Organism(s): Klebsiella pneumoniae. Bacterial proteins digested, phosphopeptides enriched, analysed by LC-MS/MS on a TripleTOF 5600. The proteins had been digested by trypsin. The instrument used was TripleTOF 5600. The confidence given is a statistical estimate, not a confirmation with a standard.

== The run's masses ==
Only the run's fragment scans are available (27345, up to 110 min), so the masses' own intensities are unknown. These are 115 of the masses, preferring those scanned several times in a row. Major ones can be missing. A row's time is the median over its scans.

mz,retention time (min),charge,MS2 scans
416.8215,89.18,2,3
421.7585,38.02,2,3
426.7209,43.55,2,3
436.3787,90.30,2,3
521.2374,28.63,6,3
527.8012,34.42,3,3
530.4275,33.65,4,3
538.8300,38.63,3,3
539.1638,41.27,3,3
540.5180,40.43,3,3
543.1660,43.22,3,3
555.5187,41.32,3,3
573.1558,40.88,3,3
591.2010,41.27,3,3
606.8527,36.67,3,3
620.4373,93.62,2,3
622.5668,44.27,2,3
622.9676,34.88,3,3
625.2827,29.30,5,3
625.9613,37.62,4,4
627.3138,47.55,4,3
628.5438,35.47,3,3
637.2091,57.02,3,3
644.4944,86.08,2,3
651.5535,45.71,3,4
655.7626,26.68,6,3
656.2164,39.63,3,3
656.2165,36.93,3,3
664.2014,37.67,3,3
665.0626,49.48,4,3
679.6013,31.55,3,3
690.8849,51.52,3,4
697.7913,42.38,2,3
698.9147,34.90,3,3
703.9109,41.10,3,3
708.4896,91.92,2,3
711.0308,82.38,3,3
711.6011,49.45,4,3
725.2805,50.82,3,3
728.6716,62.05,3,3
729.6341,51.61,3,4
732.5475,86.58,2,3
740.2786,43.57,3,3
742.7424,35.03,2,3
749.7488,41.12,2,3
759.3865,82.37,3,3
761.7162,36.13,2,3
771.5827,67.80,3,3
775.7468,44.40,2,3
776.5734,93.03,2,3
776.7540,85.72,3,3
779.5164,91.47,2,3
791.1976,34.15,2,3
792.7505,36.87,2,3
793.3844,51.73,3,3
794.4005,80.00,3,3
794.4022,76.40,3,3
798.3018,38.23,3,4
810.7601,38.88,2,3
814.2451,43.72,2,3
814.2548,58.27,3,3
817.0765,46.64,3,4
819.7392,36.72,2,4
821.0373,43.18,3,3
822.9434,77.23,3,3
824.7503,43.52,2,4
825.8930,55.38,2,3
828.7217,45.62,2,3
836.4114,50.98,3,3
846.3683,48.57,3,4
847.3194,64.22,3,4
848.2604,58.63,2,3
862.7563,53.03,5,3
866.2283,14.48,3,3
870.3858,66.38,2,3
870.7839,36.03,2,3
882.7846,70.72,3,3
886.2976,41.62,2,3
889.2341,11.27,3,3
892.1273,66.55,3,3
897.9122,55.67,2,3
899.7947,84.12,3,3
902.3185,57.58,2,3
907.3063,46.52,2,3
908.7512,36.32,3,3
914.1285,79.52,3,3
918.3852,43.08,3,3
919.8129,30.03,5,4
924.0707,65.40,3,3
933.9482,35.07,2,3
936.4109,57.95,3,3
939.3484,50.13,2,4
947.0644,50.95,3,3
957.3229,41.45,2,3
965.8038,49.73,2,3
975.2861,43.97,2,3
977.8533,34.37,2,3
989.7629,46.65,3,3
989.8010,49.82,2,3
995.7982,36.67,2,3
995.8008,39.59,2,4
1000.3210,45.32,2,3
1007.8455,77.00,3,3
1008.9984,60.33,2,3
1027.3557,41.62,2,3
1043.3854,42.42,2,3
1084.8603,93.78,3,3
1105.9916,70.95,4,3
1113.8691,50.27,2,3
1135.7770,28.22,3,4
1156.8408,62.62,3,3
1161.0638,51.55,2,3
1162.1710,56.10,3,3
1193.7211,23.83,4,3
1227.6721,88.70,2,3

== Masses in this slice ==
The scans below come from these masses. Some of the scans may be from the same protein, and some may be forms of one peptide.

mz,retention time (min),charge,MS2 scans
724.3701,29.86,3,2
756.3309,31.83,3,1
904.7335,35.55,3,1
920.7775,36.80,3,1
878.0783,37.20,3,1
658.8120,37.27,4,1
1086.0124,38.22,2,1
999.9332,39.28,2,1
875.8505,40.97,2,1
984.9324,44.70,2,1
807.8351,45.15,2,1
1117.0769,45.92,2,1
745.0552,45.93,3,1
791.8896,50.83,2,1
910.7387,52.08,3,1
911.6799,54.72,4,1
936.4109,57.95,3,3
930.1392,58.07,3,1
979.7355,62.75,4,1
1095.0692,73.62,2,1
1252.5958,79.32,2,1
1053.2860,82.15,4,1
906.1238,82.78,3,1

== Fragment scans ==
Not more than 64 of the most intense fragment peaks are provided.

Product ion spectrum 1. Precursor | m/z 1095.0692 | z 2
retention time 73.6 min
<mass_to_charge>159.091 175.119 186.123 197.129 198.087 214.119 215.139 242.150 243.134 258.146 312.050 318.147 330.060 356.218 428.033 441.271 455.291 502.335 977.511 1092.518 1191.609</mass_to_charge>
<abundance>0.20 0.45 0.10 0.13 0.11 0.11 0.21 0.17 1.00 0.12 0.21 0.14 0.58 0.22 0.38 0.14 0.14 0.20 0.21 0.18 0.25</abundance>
Possible sequences:
1. IEIVVTDDIVDTC[Carbamidomethyl]VDTIIR (0.90)
From: Nitrogen assimilation by glutamine synthetase (ATase) regulatory protein (P-II) (glnB, A6TCG7)
Labelled peaks:
175.119 y1
215.139 a2
243.134 b2
356.218 b3
441.271 internal EIVV
455.291 b4
502.335 y4
977.511 y8
1191.609 y10

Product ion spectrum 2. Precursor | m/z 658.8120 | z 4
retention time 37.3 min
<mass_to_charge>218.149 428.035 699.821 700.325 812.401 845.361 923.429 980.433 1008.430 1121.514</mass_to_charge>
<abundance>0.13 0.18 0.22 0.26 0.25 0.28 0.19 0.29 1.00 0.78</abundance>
Possible sequences:
1. LSDEERDYIIGGQESQHQTNNAK (0.90)
From: MFS transporter (H7U16_25880, A0A7X1LPA5)
Labelled peaks:
218.149 y2
699.821 y13++
700.325 y13++ iso1
812.401 y7
845.361 b7
923.429 y8-NH3
980.433 a8
1008.430 b8
1121.514 b9

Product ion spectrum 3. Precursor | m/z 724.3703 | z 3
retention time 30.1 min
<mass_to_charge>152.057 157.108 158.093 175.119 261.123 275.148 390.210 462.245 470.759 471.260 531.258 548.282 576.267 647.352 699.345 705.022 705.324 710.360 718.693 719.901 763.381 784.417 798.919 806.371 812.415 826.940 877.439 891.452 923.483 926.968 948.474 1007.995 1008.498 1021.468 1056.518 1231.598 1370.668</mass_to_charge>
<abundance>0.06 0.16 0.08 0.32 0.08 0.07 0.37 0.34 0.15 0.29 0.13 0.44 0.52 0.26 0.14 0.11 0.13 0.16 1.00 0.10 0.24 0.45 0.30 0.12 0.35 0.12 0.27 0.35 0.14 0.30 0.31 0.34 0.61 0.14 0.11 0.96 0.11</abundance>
Possible sequences:
1. RYVEVHRPLSQTEGENTR (0.99)
From: Murein L,D-transpeptidase (B5L96_21715, A0A422ZGV1)
Labelled peaks:
157.108 y1-H2O
158.093 y1-NH3
175.119 y1
390.210 y3
462.245 b7-NH3++
470.759 b7++
531.258 b4-NH3
548.282 b4
576.267 y5
647.352 b5
705.324 y6
718.693 precursor-NH3+++
784.417 b6
806.371 y7
812.415 y14++
826.940 b14++
891.452 b15++
923.483 b7-NH3
948.474 b16++
1007.995 y17++
1008.498 y17++ iso1
1021.468 y9
1231.598 y11
1370.668 y12-NH3

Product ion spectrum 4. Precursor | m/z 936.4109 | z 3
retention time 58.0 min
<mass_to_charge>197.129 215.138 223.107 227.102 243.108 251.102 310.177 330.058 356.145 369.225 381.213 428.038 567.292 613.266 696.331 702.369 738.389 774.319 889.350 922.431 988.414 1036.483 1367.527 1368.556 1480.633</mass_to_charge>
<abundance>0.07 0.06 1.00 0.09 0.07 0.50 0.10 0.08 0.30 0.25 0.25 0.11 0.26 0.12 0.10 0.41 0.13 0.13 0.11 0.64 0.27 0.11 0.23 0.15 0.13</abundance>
Possible sequences:
1. SYVDC[Carbamidomethyl]QDRVDELYQNPEEWAYK (0.90)
From: Alpha-1,4 glucan phosphorylase (glgP, A0AAW8AJU3)
Labelled peaks:
223.107 a2
227.102 internal PE
243.108 internal QN
251.102 b2
310.177 y2
356.145 internal PEE
381.213 y3
567.292 y4
696.331 y5
922.431 y7
1036.483 y8
1480.633 b12

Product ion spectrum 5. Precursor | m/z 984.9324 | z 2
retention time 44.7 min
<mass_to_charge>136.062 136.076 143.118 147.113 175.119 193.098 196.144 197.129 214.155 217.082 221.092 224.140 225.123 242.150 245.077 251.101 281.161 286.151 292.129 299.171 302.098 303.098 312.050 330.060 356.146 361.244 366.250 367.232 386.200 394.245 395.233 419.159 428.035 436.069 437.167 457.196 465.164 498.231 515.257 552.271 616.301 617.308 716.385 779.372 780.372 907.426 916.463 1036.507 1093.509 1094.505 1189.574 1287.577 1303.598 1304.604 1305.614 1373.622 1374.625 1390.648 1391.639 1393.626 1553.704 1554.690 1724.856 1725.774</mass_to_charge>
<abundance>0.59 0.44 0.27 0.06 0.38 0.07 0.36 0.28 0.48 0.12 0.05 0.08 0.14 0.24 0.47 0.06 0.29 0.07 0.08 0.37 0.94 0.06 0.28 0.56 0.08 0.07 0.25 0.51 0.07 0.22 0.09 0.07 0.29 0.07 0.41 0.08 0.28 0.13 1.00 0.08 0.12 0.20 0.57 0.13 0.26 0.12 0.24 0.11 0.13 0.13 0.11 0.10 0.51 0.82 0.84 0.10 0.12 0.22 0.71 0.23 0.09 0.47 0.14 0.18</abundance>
Possible sequences:
1. DEGYISDTGDAEPEETLK (0.99)
From: Glycerol-3-phosphate acyltransferase (plsB, A6TGV0)
Labelled peaks:
136.076 imm. Y
147.113 y1
217.082 a2
245.077 b2
302.098 b3
356.146 internal EPE
361.244 y3
437.167 a4
457.196 internal PEET
465.164 b4
716.385 y6
916.463 y8
1189.574 y11
1287.577 y12-NH3
1304.604 y12
1305.614 y12 iso1
1373.622 y13-H2O
1374.625 y13-H2O iso1
1391.639 y13

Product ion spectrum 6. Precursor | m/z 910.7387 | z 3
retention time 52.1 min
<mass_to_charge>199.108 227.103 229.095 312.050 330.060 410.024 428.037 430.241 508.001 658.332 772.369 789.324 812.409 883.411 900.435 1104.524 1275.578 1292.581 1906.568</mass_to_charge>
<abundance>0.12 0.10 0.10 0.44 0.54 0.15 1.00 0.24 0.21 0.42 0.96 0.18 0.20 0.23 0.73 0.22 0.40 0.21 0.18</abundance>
Possible sequences:
1. LGWSQYHDTGFYGNGFQNNNGPTR (0.90)
From: Outer membrane protein A (ompA, P24017)
Labelled peaks:
199.108 internal PT
229.095 internal NN
430.241 y4
658.332 y6
772.369 y7
883.411 y8-NH3
900.435 y8
1104.524 y10
1275.578 y12
1292.581 b11

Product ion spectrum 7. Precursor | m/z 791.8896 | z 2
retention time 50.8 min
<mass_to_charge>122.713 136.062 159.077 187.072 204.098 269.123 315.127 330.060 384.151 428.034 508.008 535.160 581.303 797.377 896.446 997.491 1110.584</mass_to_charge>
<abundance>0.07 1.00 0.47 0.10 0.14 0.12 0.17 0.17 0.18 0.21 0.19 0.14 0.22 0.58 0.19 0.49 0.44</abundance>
Possible sequences:
1. DAQSALTVSETTFGR (0.99)
From: Large ribosomal subunit protein uL4 (rplD, A6TEX1)
Labelled peaks:
159.077 a2
187.072 b2
315.127 b3
384.151 b4-H2O
581.303 y5
797.377 y7
896.446 y8
997.491 y9
1110.584 y10

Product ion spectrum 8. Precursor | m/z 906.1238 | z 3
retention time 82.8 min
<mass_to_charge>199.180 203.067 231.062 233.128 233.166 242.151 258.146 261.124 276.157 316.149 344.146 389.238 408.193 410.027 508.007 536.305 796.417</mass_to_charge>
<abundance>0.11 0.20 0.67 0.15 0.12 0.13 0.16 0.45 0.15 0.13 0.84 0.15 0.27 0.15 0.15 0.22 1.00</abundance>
Possible sequences:
1. DDLLQVAMELEHIALNDPYFIEK (0.90)
From: Citrate synthase (gltA, A0A7X1HT02)
Labelled peaks:
203.067 a2
231.062 b2
233.128 internal PY-CO
242.151 internal LQ
258.146 y2-H2O
261.124 internal PY
276.157 y2
316.149 a3
344.146 b3
389.238 y3
408.193 internal PYF
536.305 y4
796.417 y6

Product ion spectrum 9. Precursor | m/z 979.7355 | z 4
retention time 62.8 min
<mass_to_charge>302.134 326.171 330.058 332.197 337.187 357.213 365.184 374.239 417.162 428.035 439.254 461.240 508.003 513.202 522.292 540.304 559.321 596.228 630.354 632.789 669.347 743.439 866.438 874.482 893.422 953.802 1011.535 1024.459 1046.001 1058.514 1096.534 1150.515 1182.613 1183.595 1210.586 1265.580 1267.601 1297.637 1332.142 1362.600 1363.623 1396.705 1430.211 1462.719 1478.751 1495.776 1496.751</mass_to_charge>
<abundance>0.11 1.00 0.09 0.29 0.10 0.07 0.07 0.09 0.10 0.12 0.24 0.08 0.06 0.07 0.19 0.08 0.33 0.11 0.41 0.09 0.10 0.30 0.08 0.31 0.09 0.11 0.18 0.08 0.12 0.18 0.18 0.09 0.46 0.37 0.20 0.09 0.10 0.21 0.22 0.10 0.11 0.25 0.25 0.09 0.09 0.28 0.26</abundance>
Possible sequences:
1. FLAETDQGPVPVEITEVEDDHVVVDGNHMLAGQNLK (0.90)
From: Peptidyl-prolyl cis-trans isomerase (slyD, A0A332EBB0)
Labelled peaks:
302.134 internal AET
326.171 internal PVE
332.197 b3
357.213 y3-NH3
374.239 y3
417.162 internal AETD
439.254 internal PVEI
461.240 b4
522.292 internal PVPVE
540.304 internal PVEIT
559.321 y5
630.354 y6
669.347 internal PVEITE
743.439 y7
866.438 y16++
874.482 y8
1011.535 y9
1046.001 y19++
1058.514 b10
1182.613 y11
1210.586 y22++
1297.637 y12
1396.705 y13
1478.751 b14-H2O
1495.776 y14
1496.751 b14

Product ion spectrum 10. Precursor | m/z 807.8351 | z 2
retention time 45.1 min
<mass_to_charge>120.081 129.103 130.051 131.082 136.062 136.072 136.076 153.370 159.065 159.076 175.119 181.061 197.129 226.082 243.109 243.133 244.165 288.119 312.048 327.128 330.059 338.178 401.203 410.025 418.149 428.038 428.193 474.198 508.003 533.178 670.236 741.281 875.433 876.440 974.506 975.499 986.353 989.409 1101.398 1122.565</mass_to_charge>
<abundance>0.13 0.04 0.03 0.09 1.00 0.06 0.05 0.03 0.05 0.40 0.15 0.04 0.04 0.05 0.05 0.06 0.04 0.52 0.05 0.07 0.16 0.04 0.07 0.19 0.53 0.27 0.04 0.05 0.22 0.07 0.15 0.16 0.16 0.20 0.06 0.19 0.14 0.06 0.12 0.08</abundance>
Possible sequences:
1. SAELLDNMAHDY[Phospho]R (0.99)
From: Z-ring associated protein G (FZ928_23910, A0A5C2LNC0)
Labelled peaks:
131.082 a2
136.076 imm. Y
159.076 b2
175.119 y1
243.133 internal EL
288.119 b3
401.203 b4
418.149 y2
533.178 y3
670.236 y4
741.281 y5
986.353 y7
1101.398 y8

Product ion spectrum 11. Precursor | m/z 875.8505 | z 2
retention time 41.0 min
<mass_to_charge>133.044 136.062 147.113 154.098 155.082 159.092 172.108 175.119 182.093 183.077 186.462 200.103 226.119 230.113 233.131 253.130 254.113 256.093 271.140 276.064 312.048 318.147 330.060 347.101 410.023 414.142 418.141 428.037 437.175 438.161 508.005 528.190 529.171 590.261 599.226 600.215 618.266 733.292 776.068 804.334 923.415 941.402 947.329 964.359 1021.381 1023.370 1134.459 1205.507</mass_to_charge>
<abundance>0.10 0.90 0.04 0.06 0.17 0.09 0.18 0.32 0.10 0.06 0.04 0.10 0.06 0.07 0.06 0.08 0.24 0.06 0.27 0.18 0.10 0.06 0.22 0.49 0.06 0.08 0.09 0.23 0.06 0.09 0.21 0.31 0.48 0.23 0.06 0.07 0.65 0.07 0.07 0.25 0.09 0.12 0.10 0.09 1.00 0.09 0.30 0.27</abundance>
Possible sequences:
1. QAAC[Carbamidomethyl]DALGC[Carbamidomethyl]ADTY[Phospho]VR (0.99)
From: Membrane protein (elaB_2, A0A2X3CV86)
Labelled peaks:
133.044 imm. C(cam)
172.108 a2
175.119 y1
182.093 b2-H2O
183.077 b2-NH3
200.103 b2
253.130 b3-H2O
254.113 b3-NH3
271.140 b3
276.064 internal C[Carbamidomethyl]D
347.101 internal AC[Carbamidomethyl]D
414.142 b4-NH3
418.141 internal AAC[Carbamidomethyl]D
528.190 b5-H2O
529.171 b5-NH3
599.226 b6-H2O
618.266 y4
733.292 y5
804.334 y6
947.329 y7-NH3
964.359 y7
1021.381 y8
1134.459 y9
1205.507 y10

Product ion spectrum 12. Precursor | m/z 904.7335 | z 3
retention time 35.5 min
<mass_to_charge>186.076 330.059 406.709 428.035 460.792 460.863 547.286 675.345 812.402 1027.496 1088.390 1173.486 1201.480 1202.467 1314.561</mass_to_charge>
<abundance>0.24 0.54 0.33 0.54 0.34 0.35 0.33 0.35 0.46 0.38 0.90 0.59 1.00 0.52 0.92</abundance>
Compared with scan 2, the neutral mass is about 79.96 Da heavier. The peaks in common include scan 2's y7. Shifted by that mass: that scan's b8 to 1088.390, b9 to 1201.480.
Possible sequences:
1. LSDEERDY[Phospho]IIGGQESQHQTNNAK (0.65)
2. LS[Phospho]DEERDYIIGGQESQHQTNNAK (0.25)
From: MFS transporter (H7U16_25880, A0A7X1LPA5)
Labelled peaks under the best match:
406.709 y7++
547.286 y5
675.345 y6
812.402 y7
1027.496 y9
1088.390 b8
1173.486 a9
1201.480 b9
1314.561 b10

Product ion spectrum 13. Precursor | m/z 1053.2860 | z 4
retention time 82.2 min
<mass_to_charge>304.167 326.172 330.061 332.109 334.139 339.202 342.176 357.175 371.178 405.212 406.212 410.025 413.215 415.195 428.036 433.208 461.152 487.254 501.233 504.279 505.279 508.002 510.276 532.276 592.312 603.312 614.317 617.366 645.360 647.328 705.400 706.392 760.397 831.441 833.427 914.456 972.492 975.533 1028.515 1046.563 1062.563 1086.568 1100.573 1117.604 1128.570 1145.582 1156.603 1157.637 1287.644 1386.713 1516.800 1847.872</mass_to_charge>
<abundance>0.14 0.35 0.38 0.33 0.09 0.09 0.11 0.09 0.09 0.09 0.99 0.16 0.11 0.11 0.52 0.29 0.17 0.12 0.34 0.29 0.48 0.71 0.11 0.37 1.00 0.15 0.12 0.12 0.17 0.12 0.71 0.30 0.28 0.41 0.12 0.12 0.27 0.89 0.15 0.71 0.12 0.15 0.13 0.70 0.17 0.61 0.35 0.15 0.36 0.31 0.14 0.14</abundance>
Possible sequences:
1. FGVEVIADTNVPLDPNVHQAIAMVESEDVAAGNVLSVMQK with an M+3 precursor (0.85)
Labelled peaks:
304.167 b3
326.172 internal PLD
332.109 internal SED
342.176 internal AGNV
357.175 internal DVAA
405.212 a4
406.212 y3
415.195 b4-H2O
433.208 b4
461.152 internal ESED
504.279 a5
505.279 y4
532.276 b5
592.312 y5
617.366 a6
645.360 b6
647.328 internal PNVHQA
705.400 y6
914.456 b9-H2O
975.533 y9
1028.515 b10-H2O
1046.563 y10
1100.573 y11-NH3
1117.604 y11
1145.582 b11

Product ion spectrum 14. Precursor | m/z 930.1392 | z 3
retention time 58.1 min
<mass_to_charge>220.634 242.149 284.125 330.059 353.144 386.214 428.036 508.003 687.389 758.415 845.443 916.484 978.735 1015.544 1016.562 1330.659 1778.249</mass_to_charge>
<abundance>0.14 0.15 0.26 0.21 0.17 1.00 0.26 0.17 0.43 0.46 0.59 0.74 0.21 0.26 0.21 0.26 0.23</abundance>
Possible sequences:
1. LLQANPFSSSSTPADSAVVASASTIPNR (0.90)
From: a variant or close relative of Lipoprotein (ybjP, A0A2Z6H640)
Labelled peaks:
242.149 internal LQ
284.125 internal PAD
386.214 y3
758.415 y7
845.443 y8
916.484 y9
1015.544 y10
1330.659 b13

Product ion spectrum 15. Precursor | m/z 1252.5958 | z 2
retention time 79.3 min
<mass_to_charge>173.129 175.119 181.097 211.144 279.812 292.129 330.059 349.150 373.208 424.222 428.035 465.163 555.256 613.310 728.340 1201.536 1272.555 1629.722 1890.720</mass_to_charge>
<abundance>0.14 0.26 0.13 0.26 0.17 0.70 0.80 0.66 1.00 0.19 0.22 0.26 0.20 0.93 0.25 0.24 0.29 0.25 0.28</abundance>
Possible sequences:
1. YQGVVGLEGDTLAAC[Carbamidomethyl]LEDYFQR (0.90)
From: 33 kDa chaperonin (hslO, A0A6B2HY19)
Labelled peaks:
175.119 y1
292.129 b2
349.150 b3
613.310 y4
728.340 y5
1201.536 y9

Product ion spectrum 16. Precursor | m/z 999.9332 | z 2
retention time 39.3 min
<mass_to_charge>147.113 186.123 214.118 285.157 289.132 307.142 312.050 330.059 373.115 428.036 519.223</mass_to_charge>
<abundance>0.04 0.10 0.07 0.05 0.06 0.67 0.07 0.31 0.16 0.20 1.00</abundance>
Possible sequences:
1. NVAGM[Oxidation]ENANSTEFVPDC[Carbamidomethyl]K (0.90)
From: CTP synthase (pyrG, A6TD54)
Labelled peaks:
147.113 y1
186.123 a2
214.118 b2
285.157 b3
289.132 y2-H2O
307.142 y2
373.115 internal PDC[Carbamidomethyl]
519.223 y4

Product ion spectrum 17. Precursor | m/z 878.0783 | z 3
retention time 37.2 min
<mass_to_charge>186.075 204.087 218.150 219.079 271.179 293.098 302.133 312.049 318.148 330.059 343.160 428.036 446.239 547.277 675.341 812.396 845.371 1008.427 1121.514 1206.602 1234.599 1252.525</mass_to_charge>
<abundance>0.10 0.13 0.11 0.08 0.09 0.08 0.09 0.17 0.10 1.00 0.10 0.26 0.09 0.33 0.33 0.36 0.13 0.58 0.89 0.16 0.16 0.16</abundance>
The same neutral mass as scan 2, in a different charge state and at about the same time. Shared peaks include that scan's b7, b8, b9, y2 and y7.
Possible sequences:
1. LSDEERDYIIGGQESQHQTNNAK (0.90)
From: MFS transporter (H7U16_25880, A0A7X1LPA5)
Labelled peaks:
218.150 y2
446.239 y4
547.277 y5
675.341 y6
812.396 y7
845.371 b7
1008.427 b8
1121.514 b9
1206.602 a10
1234.599 b10

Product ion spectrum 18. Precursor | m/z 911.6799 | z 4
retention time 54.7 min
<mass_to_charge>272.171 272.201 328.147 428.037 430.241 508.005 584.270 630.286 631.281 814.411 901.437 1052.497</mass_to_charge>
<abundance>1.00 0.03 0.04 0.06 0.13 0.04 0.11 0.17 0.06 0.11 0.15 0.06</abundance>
Possible sequences:
1. TPEGQAPEEIITEQHDDVEAVEPEVSAEQVDPR (0.60)
From: Protein GrpE (grpE, A6TCM1), if the peptide is right
Labelled peaks:
272.171 y2
328.147 b3
584.270 b6
814.411 y7
901.437 y8
1052.497 b10

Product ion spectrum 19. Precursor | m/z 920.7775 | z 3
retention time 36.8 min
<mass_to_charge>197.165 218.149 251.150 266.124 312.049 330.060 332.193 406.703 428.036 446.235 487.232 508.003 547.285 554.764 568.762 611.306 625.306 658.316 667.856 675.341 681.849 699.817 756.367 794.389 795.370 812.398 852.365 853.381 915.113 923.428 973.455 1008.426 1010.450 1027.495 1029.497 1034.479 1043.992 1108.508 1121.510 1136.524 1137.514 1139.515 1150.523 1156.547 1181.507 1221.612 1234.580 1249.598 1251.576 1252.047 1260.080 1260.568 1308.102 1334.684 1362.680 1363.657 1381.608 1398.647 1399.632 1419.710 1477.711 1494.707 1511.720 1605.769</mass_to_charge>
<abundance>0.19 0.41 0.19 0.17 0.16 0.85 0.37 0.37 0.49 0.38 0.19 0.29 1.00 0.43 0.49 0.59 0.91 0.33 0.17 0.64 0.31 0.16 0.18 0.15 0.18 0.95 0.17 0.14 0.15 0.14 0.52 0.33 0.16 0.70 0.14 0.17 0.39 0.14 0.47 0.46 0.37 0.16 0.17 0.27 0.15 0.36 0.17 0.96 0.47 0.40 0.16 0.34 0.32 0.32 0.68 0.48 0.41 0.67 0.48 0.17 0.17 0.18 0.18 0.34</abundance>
Against scan 2, the neutral mass is about 128.09 Da heavier. Recurring here: that scan's y2, y7 and y13++. Moved by the same mass: scan 2's b7 to 973.455 (b8 here), b8 to 1136.524 (b9 here), b9 to 1249.598 (b10 here).
Possible sequences:
1. KLSDEERDYIIGGQESQHQTNNAK (0.99)
From: MFS transporter (H7U16_25880, A0A7X1LPA5)
Labelled peaks:
218.149 y2
266.124 internal QH
332.193 y3
406.703 y7++
446.235 y4
487.232 b8++
547.285 y5
568.762 b9++
625.306 b10++
658.316 y6-NH3
675.341 y6
681.849 b11++
699.817 y13++
756.367 y14++
794.389 y7-H2O
795.370 y7-NH3
812.398 y7
915.113 precursor-NH3+++
923.428 y8-NH3
973.455 b8
1010.450 y9-NH3
1027.495 y9
1034.479 b18-H2O++
1136.524 b9
1139.515 y10-NH3
1150.523 y20-NH3++
1156.547 y10
1221.612 a10
1249.598 b10
1251.576 y22-NH3++
1260.080 y22++
1308.102 y23-NH3++
1362.680 b11
1381.608 y13-NH3
1398.647 y13
1419.710 b12
1494.707 y14-NH3
1511.720 y14

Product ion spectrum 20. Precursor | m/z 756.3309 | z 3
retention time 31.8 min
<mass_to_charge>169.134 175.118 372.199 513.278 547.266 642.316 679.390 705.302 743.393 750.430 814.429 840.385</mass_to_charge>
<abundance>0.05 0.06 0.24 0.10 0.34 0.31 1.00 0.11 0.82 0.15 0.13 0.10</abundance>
Possible sequences:
1. NRLEES[Phospho]EASNDQAPVQM[Oxidation]PR (0.65)
2. NRLEESEAS[Phospho]NDQAPVQM[Oxidation]PR (0.25)
From: Z-ring associated protein G (FZ928_23910, A0A5C2LNC0)
Labelled peaks under the best match:
175.118 y1
372.199 y6++
513.278 b4
547.266 y4
642.316 b5
679.390 y6-CH4SO
743.393 y6
750.430 y7-CH4SO
814.429 y7
840.385 b7-H3PO4

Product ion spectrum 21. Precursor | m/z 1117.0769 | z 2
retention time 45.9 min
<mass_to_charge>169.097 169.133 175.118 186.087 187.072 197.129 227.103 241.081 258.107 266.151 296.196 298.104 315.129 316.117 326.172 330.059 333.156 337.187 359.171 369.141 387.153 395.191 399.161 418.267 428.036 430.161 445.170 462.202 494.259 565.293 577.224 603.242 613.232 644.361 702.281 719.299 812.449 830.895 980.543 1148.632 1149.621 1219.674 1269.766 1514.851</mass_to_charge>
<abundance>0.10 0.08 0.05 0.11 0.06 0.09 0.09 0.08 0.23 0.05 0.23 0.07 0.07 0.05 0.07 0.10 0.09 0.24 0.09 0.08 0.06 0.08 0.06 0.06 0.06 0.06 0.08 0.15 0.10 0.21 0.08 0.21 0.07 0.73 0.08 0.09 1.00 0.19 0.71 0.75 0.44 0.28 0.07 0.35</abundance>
Possible sequences:
1. FGQEDAAPVVAPAPAPAPEVATK (0.90)
From: Outer membrane protein A (ompA, P24017)
Labelled peaks:
169.097 internal AP
169.133 internal PV-CO
186.087 internal GQ
187.072 internal DA
197.129 internal PV
227.103 internal PE
258.107 internal QE
266.151 internal PAP
296.196 internal PVV
298.104 internal EDA-H2O
315.129 internal GQE
316.117 internal EDA
326.172 internal PEV
333.156 b3
337.187 internal APAP
387.153 internal EDAA
395.191 internal PAPE
418.267 y4
445.170 b4-NH3
462.202 b4
494.259 internal PAPEV
577.224 b5
644.361 y6
702.281 b7-NH3
719.299 b7
812.449 y8
980.543 y10
1148.632 y12
1219.674 y13
1514.851 y16

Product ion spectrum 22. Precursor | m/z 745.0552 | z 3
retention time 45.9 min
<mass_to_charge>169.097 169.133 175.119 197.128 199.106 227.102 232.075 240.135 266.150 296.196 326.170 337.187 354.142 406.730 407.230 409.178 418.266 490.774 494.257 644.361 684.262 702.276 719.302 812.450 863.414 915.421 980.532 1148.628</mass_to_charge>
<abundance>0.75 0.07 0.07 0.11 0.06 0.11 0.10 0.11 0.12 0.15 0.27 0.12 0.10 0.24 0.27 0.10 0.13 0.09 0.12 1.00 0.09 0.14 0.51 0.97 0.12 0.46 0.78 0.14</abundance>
The same neutral mass as scan 21, at another charge and at about the same time. Recurring here: that scan's b7, y4, y6, y8, y10 and y12.
Possible sequences:
1. FGQEDAAPVVAPAPAPAPEVATK (0.90)
From: Outer membrane protein A (ompA, P24017)
Labelled peaks:
169.097 internal AP
169.133 internal PV-CO
197.128 internal PV
199.106 internal PE-CO
227.102 internal PE
240.135 internal AAP
266.150 internal PAP
296.196 internal PVV
326.170 internal PEV
337.187 internal APAP
406.730 y8++
418.266 y4
490.774 y10++
494.257 internal PAPEV
644.361 y6
702.276 b7-NH3
719.302 b7
812.450 y8
915.421 b9
980.532 y10
1148.628 y12

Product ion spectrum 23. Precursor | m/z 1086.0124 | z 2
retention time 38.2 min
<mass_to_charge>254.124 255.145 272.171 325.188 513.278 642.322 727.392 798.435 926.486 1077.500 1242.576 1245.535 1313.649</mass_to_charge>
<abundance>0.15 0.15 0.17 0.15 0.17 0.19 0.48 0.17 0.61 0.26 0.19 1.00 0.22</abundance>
Possible sequences:
1. NRLEESEASNDQAPVQMPR (0.90)
From: Z-ring associated protein G (FZ928_23910, A0A5C2LNC0)
Labelled peaks:
254.124 b2-NH3
255.145 y2-NH3
272.171 y2
325.188 internal PVQ
513.278 b4
642.322 b5
727.392 y6
798.435 y7
926.486 y8
1077.500 precursor-NH3++
1242.576 y11
1245.535 b11
1313.649 y12

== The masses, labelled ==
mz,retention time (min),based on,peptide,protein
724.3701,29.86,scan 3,RYVEVHRPLSQTEGENTR,"Murein L,D-transpeptidase (A0A422ZGV1)"
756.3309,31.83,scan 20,NRLEES[Phospho]EASNDQAPVQM[Oxidation]PR (site uncertain),Z-ring associated protein G (A0A5C2LNC0)
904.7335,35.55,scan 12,LSDEERDY[Phospho]IIGGQESQHQTNNAK (site uncertain),MFS transporter (A0A7X1LPA5)
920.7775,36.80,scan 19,KLSDEERDYIIGGQESQHQTNNAK,MFS transporter (A0A7X1LPA5)
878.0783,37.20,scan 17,LSDEERDYIIGGQESQHQTNNAK,MFS transporter (A0A7X1LPA5)
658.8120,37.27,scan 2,LSDEERDYIIGGQESQHQTNNAK,MFS transporter (A0A7X1LPA5)
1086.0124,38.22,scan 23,NRLEESEASNDQAPVQMPR,Z-ring associated protein G (A0A5C2LNC0)
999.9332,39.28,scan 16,NVAGM[Oxidation]ENANSTEFVPDC[Carbamidomethyl]K,pyrG
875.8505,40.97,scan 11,QAAC[Carbamidomethyl]DALGC[Carbamidomethyl]ADTY[Phospho]VR,Membrane protein (A0A2X3CV86)
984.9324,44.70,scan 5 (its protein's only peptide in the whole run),DEGYISDTGDAEPEETLK,plsB (rests on one peptide)
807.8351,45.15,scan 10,SAELLDNMAHDY[Phospho]R,Z-ring associated protein G (A0A5C2LNC0)
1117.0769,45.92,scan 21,FGQEDAAPVVAPAPAPAPEVATK,ompA
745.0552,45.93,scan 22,FGQEDAAPVVAPAPAPAPEVATK,ompA
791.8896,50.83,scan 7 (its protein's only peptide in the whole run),DAQSALTVSETTFGR,rplD (rests on one peptide)
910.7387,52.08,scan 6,LGWSQYHDTGFYGNGFQNNNGPTR,ompA
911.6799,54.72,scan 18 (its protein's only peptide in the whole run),TPEGQAPEEIITEQHDDVEAVEPEVSAEQVDPR (uncertain),"grpE, if the peptide is right (rests on one peptide)"
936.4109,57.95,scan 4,SYVDC[Carbamidomethyl]QDRVDELYQNPEEWAYK,glgP
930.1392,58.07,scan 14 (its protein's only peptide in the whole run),LLQANPFSSSSTPADSAVVASASTIPNR,a variant or close relative of ybjP (rests on one peptide)
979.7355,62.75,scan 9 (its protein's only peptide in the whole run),FLAETDQGPVPVEITEVEDDHVVVDGNHMLAGQNLK,slyD (rests on one peptide)
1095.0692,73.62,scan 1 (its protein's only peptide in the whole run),IEIVVTDDIVDTC[Carbamidomethyl]VDTIIR,glnB (rests on one peptide)
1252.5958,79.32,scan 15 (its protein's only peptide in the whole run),YQGVVGLEGDTLAAC[Carbamidomethyl]LEDYFQR,hslO (rests on one peptide)
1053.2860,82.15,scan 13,FGVEVIADTNVPLDPNVHQAIAMVESEDVAAGNVLSVMQK with an M+3 precursor,-
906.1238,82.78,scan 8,DDLLQVAMELEHIALNDPYFIEK,gltA

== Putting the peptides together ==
- Scans 2, 12, 17 and 19: 2 peptides of MFS transporter (H7U16_25880, A0A7X1LPA5). These scans cover residues 193-216 of its 433 residues.
- Scans 6, 21 and 22: 2 peptides of Outer membrane protein A (ompA, P24017). These scans cover residues 22-45 and 189-211 of its 344 residues.
- Scans 10, 20 and 23: 2 peptides of Z-ring associated protein G (FZ928_23910, A0A5C2LNC0). These scans cover residues 59-71 and 97-115 of its 132 residues.